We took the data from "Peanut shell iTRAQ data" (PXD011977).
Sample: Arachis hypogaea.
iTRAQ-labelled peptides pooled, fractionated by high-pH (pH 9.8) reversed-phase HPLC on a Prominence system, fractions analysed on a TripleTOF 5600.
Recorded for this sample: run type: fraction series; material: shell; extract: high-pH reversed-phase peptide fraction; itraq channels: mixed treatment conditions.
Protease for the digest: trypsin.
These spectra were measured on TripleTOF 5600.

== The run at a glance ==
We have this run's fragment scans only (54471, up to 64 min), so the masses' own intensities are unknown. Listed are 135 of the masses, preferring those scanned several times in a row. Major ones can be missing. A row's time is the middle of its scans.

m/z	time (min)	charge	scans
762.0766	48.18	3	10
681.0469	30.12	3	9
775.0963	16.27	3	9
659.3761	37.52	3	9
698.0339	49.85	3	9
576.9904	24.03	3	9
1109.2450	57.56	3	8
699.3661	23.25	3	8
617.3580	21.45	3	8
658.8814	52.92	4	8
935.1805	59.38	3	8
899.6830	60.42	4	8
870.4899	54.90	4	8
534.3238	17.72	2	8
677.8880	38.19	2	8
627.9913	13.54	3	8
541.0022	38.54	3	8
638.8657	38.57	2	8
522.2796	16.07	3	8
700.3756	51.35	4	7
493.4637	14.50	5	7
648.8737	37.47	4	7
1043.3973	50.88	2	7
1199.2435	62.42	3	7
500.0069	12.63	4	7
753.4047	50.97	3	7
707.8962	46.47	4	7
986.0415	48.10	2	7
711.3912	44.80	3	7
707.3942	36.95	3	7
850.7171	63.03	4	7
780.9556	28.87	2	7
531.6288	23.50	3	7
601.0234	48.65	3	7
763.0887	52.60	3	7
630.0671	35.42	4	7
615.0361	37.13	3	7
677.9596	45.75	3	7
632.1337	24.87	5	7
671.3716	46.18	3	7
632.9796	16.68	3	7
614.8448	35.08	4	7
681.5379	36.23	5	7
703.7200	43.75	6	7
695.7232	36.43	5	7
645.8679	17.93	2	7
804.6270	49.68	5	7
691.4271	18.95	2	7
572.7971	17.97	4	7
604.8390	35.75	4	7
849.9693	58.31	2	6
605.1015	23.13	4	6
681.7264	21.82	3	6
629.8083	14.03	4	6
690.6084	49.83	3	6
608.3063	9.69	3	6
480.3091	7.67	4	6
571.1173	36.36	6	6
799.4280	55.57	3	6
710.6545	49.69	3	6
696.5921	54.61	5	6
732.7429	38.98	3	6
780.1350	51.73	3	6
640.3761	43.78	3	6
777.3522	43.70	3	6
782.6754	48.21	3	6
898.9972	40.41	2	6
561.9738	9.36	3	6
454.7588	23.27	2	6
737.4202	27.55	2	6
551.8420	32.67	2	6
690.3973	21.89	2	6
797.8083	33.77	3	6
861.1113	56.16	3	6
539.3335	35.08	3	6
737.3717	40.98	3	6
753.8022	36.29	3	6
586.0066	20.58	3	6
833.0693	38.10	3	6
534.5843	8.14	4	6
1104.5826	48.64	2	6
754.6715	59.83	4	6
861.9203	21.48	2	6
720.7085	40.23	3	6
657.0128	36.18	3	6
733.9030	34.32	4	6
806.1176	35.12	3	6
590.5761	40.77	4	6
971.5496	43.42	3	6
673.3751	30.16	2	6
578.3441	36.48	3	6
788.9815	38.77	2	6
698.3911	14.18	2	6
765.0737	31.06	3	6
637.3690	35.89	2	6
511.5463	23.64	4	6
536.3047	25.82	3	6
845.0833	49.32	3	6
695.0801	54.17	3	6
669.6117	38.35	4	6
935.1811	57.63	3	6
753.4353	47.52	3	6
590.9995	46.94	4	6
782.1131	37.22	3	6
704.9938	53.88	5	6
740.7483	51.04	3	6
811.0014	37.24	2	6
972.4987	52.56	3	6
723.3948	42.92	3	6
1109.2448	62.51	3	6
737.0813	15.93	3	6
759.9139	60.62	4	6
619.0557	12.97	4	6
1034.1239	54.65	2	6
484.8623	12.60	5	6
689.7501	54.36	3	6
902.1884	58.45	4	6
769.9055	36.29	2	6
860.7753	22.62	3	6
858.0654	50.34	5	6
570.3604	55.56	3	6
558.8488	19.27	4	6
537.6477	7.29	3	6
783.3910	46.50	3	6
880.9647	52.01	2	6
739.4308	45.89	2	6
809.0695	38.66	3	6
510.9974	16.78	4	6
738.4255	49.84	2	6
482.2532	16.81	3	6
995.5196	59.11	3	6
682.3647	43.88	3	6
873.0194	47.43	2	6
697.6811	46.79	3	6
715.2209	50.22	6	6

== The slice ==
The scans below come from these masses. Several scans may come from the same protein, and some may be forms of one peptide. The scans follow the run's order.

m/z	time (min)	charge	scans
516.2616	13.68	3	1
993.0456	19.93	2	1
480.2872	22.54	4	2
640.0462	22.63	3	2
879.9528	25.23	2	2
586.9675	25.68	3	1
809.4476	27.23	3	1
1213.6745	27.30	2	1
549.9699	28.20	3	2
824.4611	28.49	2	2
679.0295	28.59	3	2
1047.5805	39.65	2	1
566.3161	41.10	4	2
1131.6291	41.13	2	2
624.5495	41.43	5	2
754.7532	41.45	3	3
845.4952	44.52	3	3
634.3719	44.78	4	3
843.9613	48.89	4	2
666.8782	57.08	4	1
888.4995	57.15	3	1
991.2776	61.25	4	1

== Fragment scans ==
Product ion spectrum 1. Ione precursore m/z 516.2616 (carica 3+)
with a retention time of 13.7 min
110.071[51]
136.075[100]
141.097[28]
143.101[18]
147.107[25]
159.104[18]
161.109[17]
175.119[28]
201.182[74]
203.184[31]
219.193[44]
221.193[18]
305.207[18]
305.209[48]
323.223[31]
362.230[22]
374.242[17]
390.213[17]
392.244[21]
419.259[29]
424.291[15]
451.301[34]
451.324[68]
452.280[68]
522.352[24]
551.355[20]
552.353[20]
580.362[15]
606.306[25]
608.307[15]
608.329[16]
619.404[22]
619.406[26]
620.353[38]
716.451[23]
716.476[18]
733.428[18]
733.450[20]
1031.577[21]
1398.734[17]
Candidate sequences:
1. [iTRAQ8plex]-GGYEDINYVGR, probable, 90%
Source protein: 2-oxoglutarate dehydrogenase, mitochondrial (Ahy_B09g099598, A0A444XV77)
Peaks accounted for:
175.119	y1
608.307	y5
362.230	b1
419.259	b2
136.075	imm(Y)

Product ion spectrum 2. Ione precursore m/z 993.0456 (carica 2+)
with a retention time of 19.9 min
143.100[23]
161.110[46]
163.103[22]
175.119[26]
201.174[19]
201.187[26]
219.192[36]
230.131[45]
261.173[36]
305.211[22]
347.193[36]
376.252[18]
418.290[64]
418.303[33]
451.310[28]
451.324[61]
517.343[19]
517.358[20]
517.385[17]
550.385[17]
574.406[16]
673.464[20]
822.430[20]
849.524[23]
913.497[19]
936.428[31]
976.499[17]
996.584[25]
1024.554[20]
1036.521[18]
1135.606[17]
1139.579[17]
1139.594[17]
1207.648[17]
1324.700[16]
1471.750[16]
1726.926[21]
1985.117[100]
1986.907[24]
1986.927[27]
Candidate sequences: unassigned

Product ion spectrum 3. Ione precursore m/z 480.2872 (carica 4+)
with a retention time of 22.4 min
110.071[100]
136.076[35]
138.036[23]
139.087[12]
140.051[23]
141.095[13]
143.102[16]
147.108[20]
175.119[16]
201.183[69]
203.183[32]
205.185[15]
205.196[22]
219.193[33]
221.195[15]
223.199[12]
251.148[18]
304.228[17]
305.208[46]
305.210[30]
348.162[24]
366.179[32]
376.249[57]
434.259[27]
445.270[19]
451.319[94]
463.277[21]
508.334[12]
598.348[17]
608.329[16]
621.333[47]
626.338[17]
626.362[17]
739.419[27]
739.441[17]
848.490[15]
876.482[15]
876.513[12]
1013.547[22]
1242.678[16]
Candidate sequences:
1. [iTRAQ8plex]-ASYLHHLDLLK[iTRAQ8plex], confident, 99%
Source protein: Mitochondrial outer membrane protein porin (Ahy_B05g079689, A0A444ZAL2)
Peaks accounted for:
451.319	y1
376.249	b1
463.277	b2
626.338	b3
739.419	b4
876.482	b5
1013.547	b6
621.333	b8++
445.270	b2-H2O
608.329	b3-H2O
598.348	a3
848.490	a5
251.148	int(LH)
110.071	imm(H)
136.076	imm(Y)
305.210	tag ion

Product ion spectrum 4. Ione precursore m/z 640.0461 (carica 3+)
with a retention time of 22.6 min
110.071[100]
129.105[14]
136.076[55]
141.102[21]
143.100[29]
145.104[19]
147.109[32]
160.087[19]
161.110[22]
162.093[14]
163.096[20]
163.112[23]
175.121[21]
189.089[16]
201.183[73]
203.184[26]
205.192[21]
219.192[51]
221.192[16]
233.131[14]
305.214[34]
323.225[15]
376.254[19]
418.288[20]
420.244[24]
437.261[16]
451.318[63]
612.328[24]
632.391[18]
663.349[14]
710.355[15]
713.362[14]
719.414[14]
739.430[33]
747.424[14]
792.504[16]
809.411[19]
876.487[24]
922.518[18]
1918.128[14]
Same neutral mass as scan 3, in a different charge state and at about the same time. Shared peaks include scan 3's b1, b4, b5 and y1.
Candidate sequences:
1. [iTRAQ8plex]-ASYLHHLDLLK[iTRAQ8plex], confident, 99%
Source protein: Mitochondrial outer membrane protein porin (Ahy_B05g079689, A0A444ZAL2)
Peaks accounted for:
451.318	y1
792.504	y4
376.254	b1
739.430	b4
876.487	b5
612.328	b8-H2O++
1918.128	p
110.071	imm(H)
136.076	imm(Y)
305.214	tag ion

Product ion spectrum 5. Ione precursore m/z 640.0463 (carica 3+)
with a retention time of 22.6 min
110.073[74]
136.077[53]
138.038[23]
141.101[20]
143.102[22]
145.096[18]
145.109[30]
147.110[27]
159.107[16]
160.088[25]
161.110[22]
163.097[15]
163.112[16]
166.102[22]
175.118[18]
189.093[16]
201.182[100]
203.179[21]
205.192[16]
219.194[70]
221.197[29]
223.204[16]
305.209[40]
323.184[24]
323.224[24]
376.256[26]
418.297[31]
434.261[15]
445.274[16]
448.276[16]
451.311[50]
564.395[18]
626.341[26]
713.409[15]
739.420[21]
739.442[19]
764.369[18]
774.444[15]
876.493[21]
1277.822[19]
Same precursor as scan 4 and at about the same time. Shared peaks include that scan's b1, b4, b5 and y1.
Candidate sequences:
1. [iTRAQ8plex]-ASYLHHLDLLK[iTRAQ8plex], confident, 98%
Source protein: Mitochondrial outer membrane protein porin (Ahy_B05g079689, A0A444ZAL2)
Peaks accounted for:
451.311	y1
564.395	y2
376.256	b1
626.341	b3
739.420	b4
876.493	b5
445.274	b2-H2O
110.073	imm(H)
136.077	imm(Y)
305.209	tag ion

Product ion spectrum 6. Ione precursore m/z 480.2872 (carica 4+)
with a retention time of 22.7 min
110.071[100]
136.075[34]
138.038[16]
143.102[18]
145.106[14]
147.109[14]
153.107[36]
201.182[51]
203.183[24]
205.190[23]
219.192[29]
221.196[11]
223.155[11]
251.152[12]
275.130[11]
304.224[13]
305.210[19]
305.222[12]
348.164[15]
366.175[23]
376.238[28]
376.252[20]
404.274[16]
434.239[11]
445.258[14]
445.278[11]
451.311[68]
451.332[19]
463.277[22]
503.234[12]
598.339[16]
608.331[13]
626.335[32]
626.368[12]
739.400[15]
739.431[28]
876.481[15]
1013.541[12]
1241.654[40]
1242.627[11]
Same precursor as scan 3 and at about the same time. Recurring here: scan 3's b1, b2, b3, b4, b5, b6 and y1.
Candidate sequences:
1. [iTRAQ8plex]-ASYLHHLDLLK[iTRAQ8plex], confident, 99%
Source protein: Mitochondrial outer membrane protein porin (Ahy_B05g079689, A0A444ZAL2)
Peaks accounted for:
451.311	y1
376.252	b1
463.277	b2
626.335	b3
739.431	b4
876.481	b5
1013.541	b6
1241.654	b8
445.278	b2-H2O
608.331	b3-H2O
598.339	a3
366.175	int(HLD)
503.234	int(HHLD)
110.071	imm(H)
136.075	imm(Y)
305.210	tag ion

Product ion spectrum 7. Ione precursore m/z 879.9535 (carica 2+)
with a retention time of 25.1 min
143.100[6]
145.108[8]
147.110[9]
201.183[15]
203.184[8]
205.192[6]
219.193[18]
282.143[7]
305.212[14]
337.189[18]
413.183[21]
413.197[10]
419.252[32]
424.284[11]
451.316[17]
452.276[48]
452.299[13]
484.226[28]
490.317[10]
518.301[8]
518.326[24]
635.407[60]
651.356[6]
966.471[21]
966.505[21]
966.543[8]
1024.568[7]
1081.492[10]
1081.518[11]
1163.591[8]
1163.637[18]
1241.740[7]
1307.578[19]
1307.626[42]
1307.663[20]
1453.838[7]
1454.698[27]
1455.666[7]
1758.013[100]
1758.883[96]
Candidate sequences:
1. [iTRAQ8plex]-FPEN[Deamidated]SVELYAER, possible, 40%
Source protein: 40S ribosomal protein S3 (Ahy_A01g001693, A0A0A6ZDX8), if the peptide is right
Peaks accounted for:
651.356	y5
966.505	y8
1081.518	y9
1307.626	y11
452.276	b1
424.284	a1

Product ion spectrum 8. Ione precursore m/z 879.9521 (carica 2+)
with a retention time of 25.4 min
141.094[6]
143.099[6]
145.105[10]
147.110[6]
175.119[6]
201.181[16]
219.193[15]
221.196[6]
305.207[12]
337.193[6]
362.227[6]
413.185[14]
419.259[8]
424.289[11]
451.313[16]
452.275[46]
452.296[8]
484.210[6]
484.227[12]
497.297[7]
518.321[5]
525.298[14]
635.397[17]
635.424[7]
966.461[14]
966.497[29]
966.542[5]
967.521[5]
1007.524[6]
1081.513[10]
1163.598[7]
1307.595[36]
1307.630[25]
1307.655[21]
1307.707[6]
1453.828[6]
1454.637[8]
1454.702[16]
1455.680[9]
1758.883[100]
Candidate sequences:
1. [iTRAQ8plex]-FPEN[Deamidated]SVELYAER, possible, 55%
Source protein: 40S ribosomal protein S3 (Ahy_A01g001693, A0A0A6ZDX8), if the peptide is right
Peaks accounted for:
175.119	y1
966.497	y8
1081.513	y9
1307.595	y11
452.275	b1
424.289	a1
1758.883	p

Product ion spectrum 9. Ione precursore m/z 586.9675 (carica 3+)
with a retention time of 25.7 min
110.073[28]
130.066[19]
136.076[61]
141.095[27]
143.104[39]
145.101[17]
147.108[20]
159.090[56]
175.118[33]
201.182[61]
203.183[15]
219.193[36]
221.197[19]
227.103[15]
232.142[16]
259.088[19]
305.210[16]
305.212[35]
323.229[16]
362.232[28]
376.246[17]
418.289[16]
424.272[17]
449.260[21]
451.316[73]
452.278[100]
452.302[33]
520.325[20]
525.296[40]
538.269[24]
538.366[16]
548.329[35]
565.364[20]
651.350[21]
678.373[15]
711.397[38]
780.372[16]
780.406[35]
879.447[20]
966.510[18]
Candidate sequences:
1. [iTRAQ8plex]-FPEN[Deamidated]SVELYAER, likely, 65%
2. [iTRAQ8plex]-FPENSVELYAER via the M+1 peak, unlikely, 20%
A deamidated peptide is hard to tell from a heavier isotope of the unmodified one.
Source protein: 40S ribosomal protein S3 (Ahy_A01g001693, A0A0A6ZDX8)
Fragments explained for the first candidate:
175.118	y1
538.269	y4
651.350	y5
879.447	y7
452.278	b1
678.373	b3
136.076	imm(Y)
305.212	tag ion

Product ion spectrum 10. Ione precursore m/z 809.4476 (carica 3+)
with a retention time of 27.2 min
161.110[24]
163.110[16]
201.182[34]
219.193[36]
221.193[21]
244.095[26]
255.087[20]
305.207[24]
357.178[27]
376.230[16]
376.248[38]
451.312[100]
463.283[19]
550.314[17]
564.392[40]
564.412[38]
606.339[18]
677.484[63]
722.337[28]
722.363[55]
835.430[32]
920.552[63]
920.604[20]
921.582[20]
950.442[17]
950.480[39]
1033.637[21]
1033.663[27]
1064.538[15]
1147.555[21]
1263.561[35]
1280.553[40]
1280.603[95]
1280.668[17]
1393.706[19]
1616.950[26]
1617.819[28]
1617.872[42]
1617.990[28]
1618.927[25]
Candidate sequences:
1. [iTRAQ8plex]-ASSGDLDNTDIIN[Deamidated]QILK[iTRAQ8plex], likely, 75%
2. [iTRAQ8plex]-ASSGDLDNTDIINQ[Deamidated]ILK[iTRAQ8plex], unlikely, 20%
These differ only in where the modification sits.
Source protein: oligopeptidase A (Ahy_B03g062882, A0A444ZVN8)
Fragments explained for the first candidate:
451.312	y1
564.412	y2
677.484	y3
1033.663	y6
376.248	b1
463.283	b2
550.314	b3
722.363	b5
950.480	b7
1280.603	b10
1147.555	b9-H2O
1263.561	b10-NH3
244.095	int(N[Deamidated]Q)
357.178	int(IN[Deamidated]Q)

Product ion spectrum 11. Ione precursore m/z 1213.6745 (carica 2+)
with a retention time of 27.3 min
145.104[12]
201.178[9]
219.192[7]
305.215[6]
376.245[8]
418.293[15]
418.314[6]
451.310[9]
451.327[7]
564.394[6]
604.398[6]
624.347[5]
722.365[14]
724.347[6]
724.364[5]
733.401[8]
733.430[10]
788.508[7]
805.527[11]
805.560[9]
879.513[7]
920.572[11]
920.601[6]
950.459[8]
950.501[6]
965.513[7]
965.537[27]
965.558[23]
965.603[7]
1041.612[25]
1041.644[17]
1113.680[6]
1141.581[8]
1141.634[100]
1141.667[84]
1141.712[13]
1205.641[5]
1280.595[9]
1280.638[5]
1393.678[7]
Candidate sequences:
1. [iTRAQ8plex]-ASSGDLDNTDIIN[Deamidated]QILK[iTRAQ8plex], possible, 60%
2. [iTRAQ8plex]-ASSGDLDNTDIINQILK[iTRAQ8plex] via the M+1 peak, unlikely, 25%
A deamidated peptide is hard to tell from a heavier isotope of the unmodified one.
Source protein: oligopeptidase A (Ahy_B03g062882, A0A444ZVN8)
Fragments explained for the first candidate:
451.310	y1
564.394	y2
805.560	y4
920.572	y5
376.245	b1
722.365	b5
950.459	b7
1280.595	b10
1393.678	b11
788.508	y4-NH3
305.215	tag ion

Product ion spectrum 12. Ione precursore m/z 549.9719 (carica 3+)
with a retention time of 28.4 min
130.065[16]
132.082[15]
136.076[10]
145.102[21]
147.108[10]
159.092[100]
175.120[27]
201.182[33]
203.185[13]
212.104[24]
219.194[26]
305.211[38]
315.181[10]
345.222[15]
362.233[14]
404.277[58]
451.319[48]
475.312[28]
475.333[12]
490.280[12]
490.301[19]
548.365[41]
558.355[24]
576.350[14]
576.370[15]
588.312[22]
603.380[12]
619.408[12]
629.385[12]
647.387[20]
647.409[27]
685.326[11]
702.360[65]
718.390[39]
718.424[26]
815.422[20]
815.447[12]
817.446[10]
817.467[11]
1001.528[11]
Candidate sequences:
1. [iTRAQ8plex]-VATAWLNNEAVR, confident, 99%
Source protein: Carboxypeptidase (Ahy_B09g095411, A0A444XDS2)
Peaks accounted for:
175.120	y1
345.222	y3
588.312	y5
702.360	y6
815.447	y7
1001.528	y8
404.277	b1
475.312	b2
576.370	b3
647.409	b4
685.326	y6-NH3
558.355	b3-H2O
629.385	b4-H2O
548.365	a3
619.408	a4
159.092	imm(W)

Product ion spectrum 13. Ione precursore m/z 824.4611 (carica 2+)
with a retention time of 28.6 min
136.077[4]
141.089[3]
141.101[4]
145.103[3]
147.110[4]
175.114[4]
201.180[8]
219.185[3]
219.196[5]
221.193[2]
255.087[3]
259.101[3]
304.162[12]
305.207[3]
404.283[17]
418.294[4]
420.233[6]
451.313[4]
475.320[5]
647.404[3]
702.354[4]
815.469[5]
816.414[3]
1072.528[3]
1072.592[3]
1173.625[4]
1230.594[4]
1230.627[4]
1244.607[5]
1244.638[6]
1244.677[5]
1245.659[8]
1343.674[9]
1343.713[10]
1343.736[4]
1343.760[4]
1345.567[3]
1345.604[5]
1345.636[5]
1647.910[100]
Same neutral mass as scan 12, in a different charge state and at about the same time. The peaks in common include scan 12's b1, b2, b4 and y6.
Candidate sequences:
1. [iTRAQ8plex]-VATAWLNNEAVR, probable, 90%
Source protein: Carboxypeptidase (Ahy_B09g095411, A0A444XDS2)
Peaks accounted for:
702.354	y6
1244.638	y11
404.283	b1
475.320	b2
647.404	b4
1647.910	p

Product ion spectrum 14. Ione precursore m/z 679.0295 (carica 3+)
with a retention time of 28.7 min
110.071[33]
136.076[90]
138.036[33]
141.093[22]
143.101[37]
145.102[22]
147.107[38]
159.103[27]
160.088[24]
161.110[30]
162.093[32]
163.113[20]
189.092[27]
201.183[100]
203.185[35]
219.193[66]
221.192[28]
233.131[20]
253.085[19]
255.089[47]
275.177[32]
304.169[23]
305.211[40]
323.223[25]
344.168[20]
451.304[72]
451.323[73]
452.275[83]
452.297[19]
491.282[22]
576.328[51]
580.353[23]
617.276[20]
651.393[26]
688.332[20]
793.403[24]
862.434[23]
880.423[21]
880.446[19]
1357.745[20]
Candidate sequences:
1. [iTRAQ8plex]-FPEN[Deamidated]SVELYAEK[iTRAQ8plex], confident, 98%
Source protein: a variant or close relative of 40S ribosomal protein S3 (Ahy_A01g001693, A0A0A6ZDX8)
Peaks accounted for:
451.323	y1
580.353	y2
651.393	y3
452.275	b1
793.403	b4
880.446	b5
862.434	b5-H2O
136.076	imm(Y)
305.211	tag ion

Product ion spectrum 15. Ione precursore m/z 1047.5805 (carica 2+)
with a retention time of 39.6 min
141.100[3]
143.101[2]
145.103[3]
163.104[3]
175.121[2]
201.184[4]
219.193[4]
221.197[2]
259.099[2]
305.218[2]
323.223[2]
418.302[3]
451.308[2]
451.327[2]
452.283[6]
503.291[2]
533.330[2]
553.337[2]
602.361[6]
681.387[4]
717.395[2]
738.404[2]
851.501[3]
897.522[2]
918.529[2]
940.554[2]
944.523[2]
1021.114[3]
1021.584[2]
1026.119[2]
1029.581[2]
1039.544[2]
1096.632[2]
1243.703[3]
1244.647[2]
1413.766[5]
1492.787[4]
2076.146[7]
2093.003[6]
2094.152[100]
Candidate sequences:
1. [iTRAQ8plex]-FTQGLGLENIDVVTQR, confident, 99%
Source protein: dihydrolipoyl dehydrogenase (Ahy_B01g055548, A0A445AWI7)
Peaks accounted for:
175.121	y1
503.291	y4
602.361	y5
717.395	y6
944.523	y8
1413.766	y13
452.283	b1
553.337	b2
681.387	b3
738.404	b4
851.501	b5
1021.584	b7
1492.787	b11
2094.152	p

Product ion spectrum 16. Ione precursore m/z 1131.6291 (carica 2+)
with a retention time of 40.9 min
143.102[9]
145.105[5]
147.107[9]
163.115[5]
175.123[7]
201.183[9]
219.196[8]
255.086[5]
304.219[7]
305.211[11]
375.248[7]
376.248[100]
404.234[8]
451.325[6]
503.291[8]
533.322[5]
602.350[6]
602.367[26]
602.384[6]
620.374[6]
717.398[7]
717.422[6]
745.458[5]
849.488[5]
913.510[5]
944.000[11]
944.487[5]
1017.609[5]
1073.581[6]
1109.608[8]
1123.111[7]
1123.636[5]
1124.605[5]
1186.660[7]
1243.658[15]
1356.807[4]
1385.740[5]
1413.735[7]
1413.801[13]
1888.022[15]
Against scan 15, this peptide measures about 168.10 Da heavier. The peaks in common include that scan's y4, y5 and y6. Moved by the same mass: that scan's b1 to 620.374 (b3 here), b3 to 849.488 (b5 here).
Candidate sequences:
1. [iTRAQ8plex]-APFTQGLGLENIDVVTQR, probable, 90%
Source protein: dihydrolipoyl dehydrogenase (Ahy_B01g055548, A0A445AWI7)
Peaks accounted for:
503.291	y4
602.367	y5
717.398	y6
1186.660	y10
1243.658	y11
944.000	y17++
376.248	b1
620.374	b3
849.488	b5
1123.111	p-NH3++

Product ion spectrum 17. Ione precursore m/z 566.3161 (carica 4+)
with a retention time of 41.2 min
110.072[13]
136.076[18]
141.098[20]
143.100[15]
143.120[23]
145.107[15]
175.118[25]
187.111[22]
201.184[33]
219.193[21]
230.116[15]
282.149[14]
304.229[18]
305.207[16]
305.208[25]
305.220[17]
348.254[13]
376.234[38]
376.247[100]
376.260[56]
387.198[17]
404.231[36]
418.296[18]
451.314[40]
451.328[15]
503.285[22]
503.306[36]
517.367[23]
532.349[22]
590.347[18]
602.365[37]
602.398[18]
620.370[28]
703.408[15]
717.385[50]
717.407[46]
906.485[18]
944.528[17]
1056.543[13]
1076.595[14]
Same neutral mass as scan 16, in a different charge state and at about the same time. Recurring here: scan 16's b1, b3, y4, y5 and y6.
Candidate sequences:
1. [iTRAQ8plex]-APFTQGLGLENIDVVTQR, confident, 99%
Source protein: dihydrolipoyl dehydrogenase (Ahy_B01g055548, A0A445AWI7)
Peaks accounted for:
175.118	y1
404.231	y3
503.285	y4
602.365	y5
717.385	y6
944.528	y8
376.247	b1
620.370	b3
906.485	b6
1076.595	b8
387.198	y3-NH3
1056.543	y9-NH3
703.408	b4-H2O
348.254	a1

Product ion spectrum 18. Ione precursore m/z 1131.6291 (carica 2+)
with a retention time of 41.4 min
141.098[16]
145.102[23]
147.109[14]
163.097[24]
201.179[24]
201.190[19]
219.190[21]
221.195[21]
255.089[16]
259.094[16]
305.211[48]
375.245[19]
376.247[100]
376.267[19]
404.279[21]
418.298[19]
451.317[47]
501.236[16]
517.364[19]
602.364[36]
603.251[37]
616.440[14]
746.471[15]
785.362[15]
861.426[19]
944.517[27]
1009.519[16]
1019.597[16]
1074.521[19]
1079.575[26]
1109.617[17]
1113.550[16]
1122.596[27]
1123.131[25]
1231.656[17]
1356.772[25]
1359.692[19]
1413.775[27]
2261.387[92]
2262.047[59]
The same neutral mass as scan 17, at another charge and at about the same time. Recurring here: scan 17's b1, y5 and y8.
Candidate sequences:
1. [iTRAQ8plex]-APFTQGLGLENIDVVTQR, probable, 90%
Source protein: dihydrolipoyl dehydrogenase (Ahy_B01g055548, A0A445AWI7)
Peaks accounted for:
602.364	y5
944.517	y8
1356.772	y12
1413.775	y13
376.247	b1
1019.597	b7
1122.596	p-H2O++
1123.131	p-NH3++

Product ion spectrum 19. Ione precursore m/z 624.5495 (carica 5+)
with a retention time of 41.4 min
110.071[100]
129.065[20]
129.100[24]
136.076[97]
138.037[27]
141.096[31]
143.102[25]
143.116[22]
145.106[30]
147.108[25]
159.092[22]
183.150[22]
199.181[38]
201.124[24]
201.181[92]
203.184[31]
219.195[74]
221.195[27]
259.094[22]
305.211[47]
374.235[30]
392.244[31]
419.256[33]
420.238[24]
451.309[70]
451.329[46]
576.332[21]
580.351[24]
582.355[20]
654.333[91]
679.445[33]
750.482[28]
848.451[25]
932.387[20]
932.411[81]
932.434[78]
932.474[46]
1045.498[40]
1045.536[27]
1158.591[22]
Candidate sequences:
1. [iTRAQ8plex]-SFDYDLLIIGAGVGGHGAALHAVEK[iTRAQ8plex], probable, 90%
Source protein: dihydrolipoyl dehydrogenase (Ahy_B01g055548, A0A445AWI7)
Peaks accounted for:
451.309	y1
580.351	y2
392.244	b1
654.333	b3
932.434	b5
1045.498	b6
1158.591	b7
110.071	imm(H)
136.076	imm(Y)
305.211	tag ion

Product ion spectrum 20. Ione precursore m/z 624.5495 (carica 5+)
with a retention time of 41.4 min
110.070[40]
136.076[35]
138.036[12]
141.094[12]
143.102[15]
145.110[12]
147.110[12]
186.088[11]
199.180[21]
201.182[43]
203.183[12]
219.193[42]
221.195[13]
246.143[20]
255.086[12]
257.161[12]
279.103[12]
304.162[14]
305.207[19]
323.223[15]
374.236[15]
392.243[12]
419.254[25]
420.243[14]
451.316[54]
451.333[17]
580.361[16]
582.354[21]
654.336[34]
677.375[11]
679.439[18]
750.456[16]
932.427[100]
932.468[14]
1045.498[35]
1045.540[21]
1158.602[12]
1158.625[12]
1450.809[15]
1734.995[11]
The same precursor as scan 19 and at about the same time. The peaks in common include that scan's b1, b3, b5, b6, b7, y1 and y2.
Candidate sequences:
1. [iTRAQ8plex]-SFDYDLLIIGAGVGGHGAALHAVEK[iTRAQ8plex], probable, 90%
Source protein: dihydrolipoyl dehydrogenase (Ahy_B01g055548, A0A445AWI7)
Peaks accounted for:
451.316	y1
580.361	y2
679.439	y3
750.456	y4
1450.809	y12
392.243	b1
654.336	b3
932.427	b5
1045.498	b6
1158.602	b7
186.088	int(GAG)
110.070	imm(H)
136.076	imm(Y)

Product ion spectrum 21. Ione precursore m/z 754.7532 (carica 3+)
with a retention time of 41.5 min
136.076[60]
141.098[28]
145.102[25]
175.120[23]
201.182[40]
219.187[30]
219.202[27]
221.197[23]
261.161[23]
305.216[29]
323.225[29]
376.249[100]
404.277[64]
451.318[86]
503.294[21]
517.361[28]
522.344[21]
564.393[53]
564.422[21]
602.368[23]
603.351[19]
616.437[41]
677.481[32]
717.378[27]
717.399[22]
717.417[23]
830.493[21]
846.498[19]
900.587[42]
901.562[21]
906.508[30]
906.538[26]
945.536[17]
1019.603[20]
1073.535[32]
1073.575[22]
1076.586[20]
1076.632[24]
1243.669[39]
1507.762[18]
Same neutral mass as scan 17, at another charge and at about the same time. Shared peaks include that scan's b1, b8, y1, y4, y5 and y6.
Candidate sequences:
1. [iTRAQ8plex]-APFTQGLGLENIDVVTQR, confident, 99%
Source protein: dihydrolipoyl dehydrogenase (Ahy_B01g055548, A0A445AWI7)
Peaks accounted for:
175.120	y1
503.294	y4
602.368	y5
717.399	y6
830.493	y7
1073.575	y9
1243.669	y11
376.249	b1
906.508	b6
1019.603	b7
1076.586	b8
305.216	tag ion

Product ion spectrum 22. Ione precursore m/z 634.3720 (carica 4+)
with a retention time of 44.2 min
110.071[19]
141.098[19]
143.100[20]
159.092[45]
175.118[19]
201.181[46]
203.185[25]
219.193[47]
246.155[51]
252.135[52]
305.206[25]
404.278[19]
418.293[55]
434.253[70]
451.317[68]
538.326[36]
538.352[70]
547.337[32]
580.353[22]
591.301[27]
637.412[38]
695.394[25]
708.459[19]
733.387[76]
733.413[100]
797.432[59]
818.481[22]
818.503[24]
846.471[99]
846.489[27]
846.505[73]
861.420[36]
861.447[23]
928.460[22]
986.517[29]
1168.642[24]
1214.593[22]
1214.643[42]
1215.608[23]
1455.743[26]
Candidate sequences:
1. [iTRAQ8plex]-EIEGLPATALGLAAQSAVSK[iTRAQ8plex], probable, 90%
Source protein: oligopeptidase A (Ahy_B03g062882, A0A444ZVN8)
Peaks accounted for:
451.317	y1
538.352	y2
637.412	y3
708.459	y4
434.253	b1
547.337	b2
733.413	b4
846.489	b5
1168.642	b9-H2O

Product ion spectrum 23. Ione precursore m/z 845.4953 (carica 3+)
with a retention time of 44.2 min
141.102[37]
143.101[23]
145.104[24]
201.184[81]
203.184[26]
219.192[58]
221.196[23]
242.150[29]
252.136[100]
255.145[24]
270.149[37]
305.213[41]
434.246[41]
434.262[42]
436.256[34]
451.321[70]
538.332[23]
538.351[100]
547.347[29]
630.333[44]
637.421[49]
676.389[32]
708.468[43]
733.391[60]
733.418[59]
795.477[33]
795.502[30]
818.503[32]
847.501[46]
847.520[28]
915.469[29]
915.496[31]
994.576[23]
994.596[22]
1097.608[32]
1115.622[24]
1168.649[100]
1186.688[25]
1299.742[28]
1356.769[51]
Same neutral mass as scan 22, in a different charge state and at about the same time. Recurring here: that scan's b1, b2, y1, y2, y3 and y4.
Candidate sequences:
1. [iTRAQ8plex]-EIEGLPATALGLAAQSAVSK[iTRAQ8plex], confident, 99%
Source protein: oligopeptidase A (Ahy_B03g062882, A0A444ZVN8)
Peaks accounted for:
451.321	y1
538.351	y2
637.421	y3
708.468	y4
795.477	y5
994.576	y7
434.262	b1
547.347	b2
676.389	b3
733.391	b4
1115.622	b8
1299.742	b10
1356.769	b11
1097.608	b8-H2O
1168.649	b9-H2O
242.150	int(ALG)
305.213	tag ion

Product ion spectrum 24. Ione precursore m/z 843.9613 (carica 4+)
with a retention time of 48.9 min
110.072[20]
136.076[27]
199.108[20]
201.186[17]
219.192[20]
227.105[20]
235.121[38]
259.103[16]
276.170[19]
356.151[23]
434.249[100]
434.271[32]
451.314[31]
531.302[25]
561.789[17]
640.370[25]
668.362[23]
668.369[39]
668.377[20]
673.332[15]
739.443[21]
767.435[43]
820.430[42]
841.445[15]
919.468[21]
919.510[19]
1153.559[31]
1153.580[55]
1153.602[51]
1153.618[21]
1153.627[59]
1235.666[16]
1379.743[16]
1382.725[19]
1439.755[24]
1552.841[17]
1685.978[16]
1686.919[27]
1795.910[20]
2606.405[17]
Candidate sequences:
1. [iTRAQ8plex]-EPHVPEELFGLENVVLLPHVGSATVETR, confident, 99%
Source protein: glyoxylate reductase (NADP(+)) (Ahy_B09g094879, A0A444XCB6)
Peaks accounted for:
276.170	y2
820.430	y8
919.468	y9
1153.602	y11
1379.743	y13
2606.405	y24
434.249	b1
531.302	b2
668.369	b3
767.435	b4
561.789	b7++
1235.666	b8
1382.725	b9
1439.755	b10
1552.841	b11
841.445	b12++
1795.910	b13
640.370	a3
739.443	a4
1686.919	p++
199.108	int(PE-CO)
227.105	int(PE)
235.121	int(PH)
110.072	imm(H)

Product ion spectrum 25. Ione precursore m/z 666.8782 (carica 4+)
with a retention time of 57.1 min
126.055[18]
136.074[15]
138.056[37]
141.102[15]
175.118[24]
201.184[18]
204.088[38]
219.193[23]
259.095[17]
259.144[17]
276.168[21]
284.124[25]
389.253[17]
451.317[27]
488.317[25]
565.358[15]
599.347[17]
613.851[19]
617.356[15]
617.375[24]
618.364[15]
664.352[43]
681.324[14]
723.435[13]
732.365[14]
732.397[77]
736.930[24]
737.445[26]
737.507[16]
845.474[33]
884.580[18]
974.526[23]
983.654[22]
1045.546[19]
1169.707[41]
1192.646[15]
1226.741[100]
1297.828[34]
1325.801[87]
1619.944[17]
Candidate sequences:
1. [iTRAQ8plex]-K[iTRAQ8plex]FVADGVFFAELN[Deamidated]EVLTR, confident, 99%
Source protein: 40S ribosomal protein S3 (Ahy_A01g001693, A0A0A6ZDX8)
Peaks accounted for:
175.118	y1
276.168	y2
389.253	y3
488.317	y4
617.356	y5
732.397	y6
845.474	y7
974.526	y8
1045.546	y9
737.507	b1
884.580	b2
983.654	b3
1169.707	b5
1226.741	b6
1325.801	b7
736.930	b8++
1619.944	b9
259.144	y2-NH3
599.347	y5-H2O

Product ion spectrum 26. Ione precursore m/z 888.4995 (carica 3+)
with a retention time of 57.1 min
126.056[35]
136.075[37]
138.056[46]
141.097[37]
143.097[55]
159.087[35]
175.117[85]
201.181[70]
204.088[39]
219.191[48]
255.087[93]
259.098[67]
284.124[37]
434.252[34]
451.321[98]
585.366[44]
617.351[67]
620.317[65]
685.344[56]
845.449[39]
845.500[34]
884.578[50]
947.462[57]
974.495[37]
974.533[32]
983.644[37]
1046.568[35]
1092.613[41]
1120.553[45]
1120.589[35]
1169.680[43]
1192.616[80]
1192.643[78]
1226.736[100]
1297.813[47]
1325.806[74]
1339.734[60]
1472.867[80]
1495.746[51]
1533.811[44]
Relative to scan 25, the neutral mass is about 1.01 Da lighter. The peaks in common include scan 25's b2, b3, b6, b7, y1 and y5.
Candidate sequences:
1. [iTRAQ8plex]-K[iTRAQ8plex]FVADGVFFAELNEVLTR, probable, 90%
Source protein: 40S ribosomal protein S3 (Ahy_A01g001693, A0A0A6ZDX8)
Peaks accounted for:
175.117	y1
617.351	y5
884.578	b2
983.644	b3
585.366	b5++
1226.736	b6
1325.806	b7
1472.867	b8
1297.813	a7

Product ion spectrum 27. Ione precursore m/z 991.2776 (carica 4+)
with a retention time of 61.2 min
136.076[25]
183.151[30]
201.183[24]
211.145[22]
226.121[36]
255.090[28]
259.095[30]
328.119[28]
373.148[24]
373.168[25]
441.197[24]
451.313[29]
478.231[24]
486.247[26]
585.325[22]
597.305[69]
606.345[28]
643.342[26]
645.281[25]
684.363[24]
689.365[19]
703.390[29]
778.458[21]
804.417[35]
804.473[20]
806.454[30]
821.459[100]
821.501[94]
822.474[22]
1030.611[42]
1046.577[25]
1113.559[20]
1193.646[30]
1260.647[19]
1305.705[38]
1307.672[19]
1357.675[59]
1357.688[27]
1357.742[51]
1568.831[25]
Candidate sequences:
1. [iTRAQ8plex]-SSLTQPQM[Oxidation]LVVSDLDDVFVPLPDDLLVNLSESR, possible, 60%
Source protein: Protein transport protein Sec24-like (Ahy_B06g080897, A0A444YJC7), if the peptide is right
Peaks accounted for:
478.231	y4
804.417	y7
1260.647	y11
1357.688	y12
821.459	b5
1046.577	b7

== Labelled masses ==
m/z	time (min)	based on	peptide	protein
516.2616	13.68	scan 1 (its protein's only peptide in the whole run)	[iTRAQ8plex]-GGYEDINYVGR	2-oxoglutarate dehydrogenase, mitochondrial (A0A444XV77) (rests on one peptide)
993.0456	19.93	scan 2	unlabelled	-
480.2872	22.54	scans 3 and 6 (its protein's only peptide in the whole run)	[iTRAQ8plex]-ASYLHHLDLLK[iTRAQ8plex]	Mitochondrial outer membrane protein porin (A0A444ZAL2) (rests on one peptide)
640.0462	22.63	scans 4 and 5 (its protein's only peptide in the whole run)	[iTRAQ8plex]-ASYLHHLDLLK[iTRAQ8plex]	Mitochondrial outer membrane protein porin (A0A444ZAL2) (rests on one peptide)
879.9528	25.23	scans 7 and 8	[iTRAQ8plex]-FPEN[Deamidated]SVELYAER (uncertain)	40S ribosomal protein S3 (A0A0A6ZDX8), if the peptide is right
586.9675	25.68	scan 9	[iTRAQ8plex]-FPEN[Deamidated]SVELYAER (uncertain)	40S ribosomal protein S3 (A0A0A6ZDX8)
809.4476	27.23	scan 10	[iTRAQ8plex]-ASSGDLDNTDIIN[Deamidated]QILK[iTRAQ8plex] (site uncertain)	oligopeptidase A (A0A444ZVN8)
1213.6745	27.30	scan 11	[iTRAQ8plex]-ASSGDLDNTDIIN[Deamidated]QILK[iTRAQ8plex] (uncertain)	oligopeptidase A (A0A444ZVN8)
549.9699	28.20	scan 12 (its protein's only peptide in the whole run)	[iTRAQ8plex]-VATAWLNNEAVR	Carboxypeptidase (A0A444XDS2) (rests on one peptide)
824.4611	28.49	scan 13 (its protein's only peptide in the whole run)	[iTRAQ8plex]-VATAWLNNEAVR	Carboxypeptidase (A0A444XDS2) (rests on one peptide)
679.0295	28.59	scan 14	[iTRAQ8plex]-FPEN[Deamidated]SVELYAEK[iTRAQ8plex]	a variant or close relative of 40S ribosomal protein S3 (A0A0A6ZDX8)
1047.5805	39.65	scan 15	[iTRAQ8plex]-FTQGLGLENIDVVTQR	dihydrolipoyl dehydrogenase (A0A445AWI7)
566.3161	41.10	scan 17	[iTRAQ8plex]-APFTQGLGLENIDVVTQR	dihydrolipoyl dehydrogenase (A0A445AWI7)
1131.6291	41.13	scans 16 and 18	[iTRAQ8plex]-APFTQGLGLENIDVVTQR	dihydrolipoyl dehydrogenase (A0A445AWI7)
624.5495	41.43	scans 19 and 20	[iTRAQ8plex]-SFDYDLLIIGAGVGGHGAALHAVEK[iTRAQ8plex]	dihydrolipoyl dehydrogenase (A0A445AWI7)
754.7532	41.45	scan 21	[iTRAQ8plex]-APFTQGLGLENIDVVTQR	dihydrolipoyl dehydrogenase (A0A445AWI7)
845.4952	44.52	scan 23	[iTRAQ8plex]-EIEGLPATALGLAAQSAVSK[iTRAQ8plex]	oligopeptidase A (A0A444ZVN8)
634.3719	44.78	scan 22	[iTRAQ8plex]-EIEGLPATALGLAAQSAVSK[iTRAQ8plex]	oligopeptidase A (A0A444ZVN8)
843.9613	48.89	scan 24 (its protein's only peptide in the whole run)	[iTRAQ8plex]-EPHVPEELFGLENVVLLPHVGSATVETR	glyoxylate reductase (NADP(+)) (A0A444XCB6) (rests on one peptide)
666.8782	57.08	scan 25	[iTRAQ8plex]-K[iTRAQ8plex]FVADGVFFAELN[Deamidated]EVLTR	40S ribosomal protein S3 (A0A0A6ZDX8)
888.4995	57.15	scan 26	[iTRAQ8plex]-K[iTRAQ8plex]FVADGVFFAELNEVLTR	40S ribosomal protein S3 (A0A0A6ZDX8)
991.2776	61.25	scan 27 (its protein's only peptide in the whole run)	[iTRAQ8plex]-SSLTQPQM[Oxidation]LVVSDLDDVFVPLPDDLLVNLSESR (uncertain)	Protein transport protein Sec24-like (A0A444YJC7), if the peptide is right (rests on one peptide)

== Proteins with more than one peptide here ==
- Scans 9, 14, 25 and 26: 3 peptides of 40S ribosomal protein S3 (Ahy_A01g001693, A0A0A6ZDX8) or of its close relatives. Scans 7 and 8 may belong here too.
- Scans 10, 11, 22 and 23: 2 peptides of oligopeptidase A (Ahy_B03g062882, A0A444ZVN8). These scans cover residues 191-210 and 294-310 of its 739 residues.
- Scans 15, 16, 17, 18, 19, 20 and 21: 3 peptides of dihydrolipoyl dehydrogenase (Ahy_B01g055548, A0A445AWI7). These scans cover residues 81-105 and 401-418 of its 652 residues.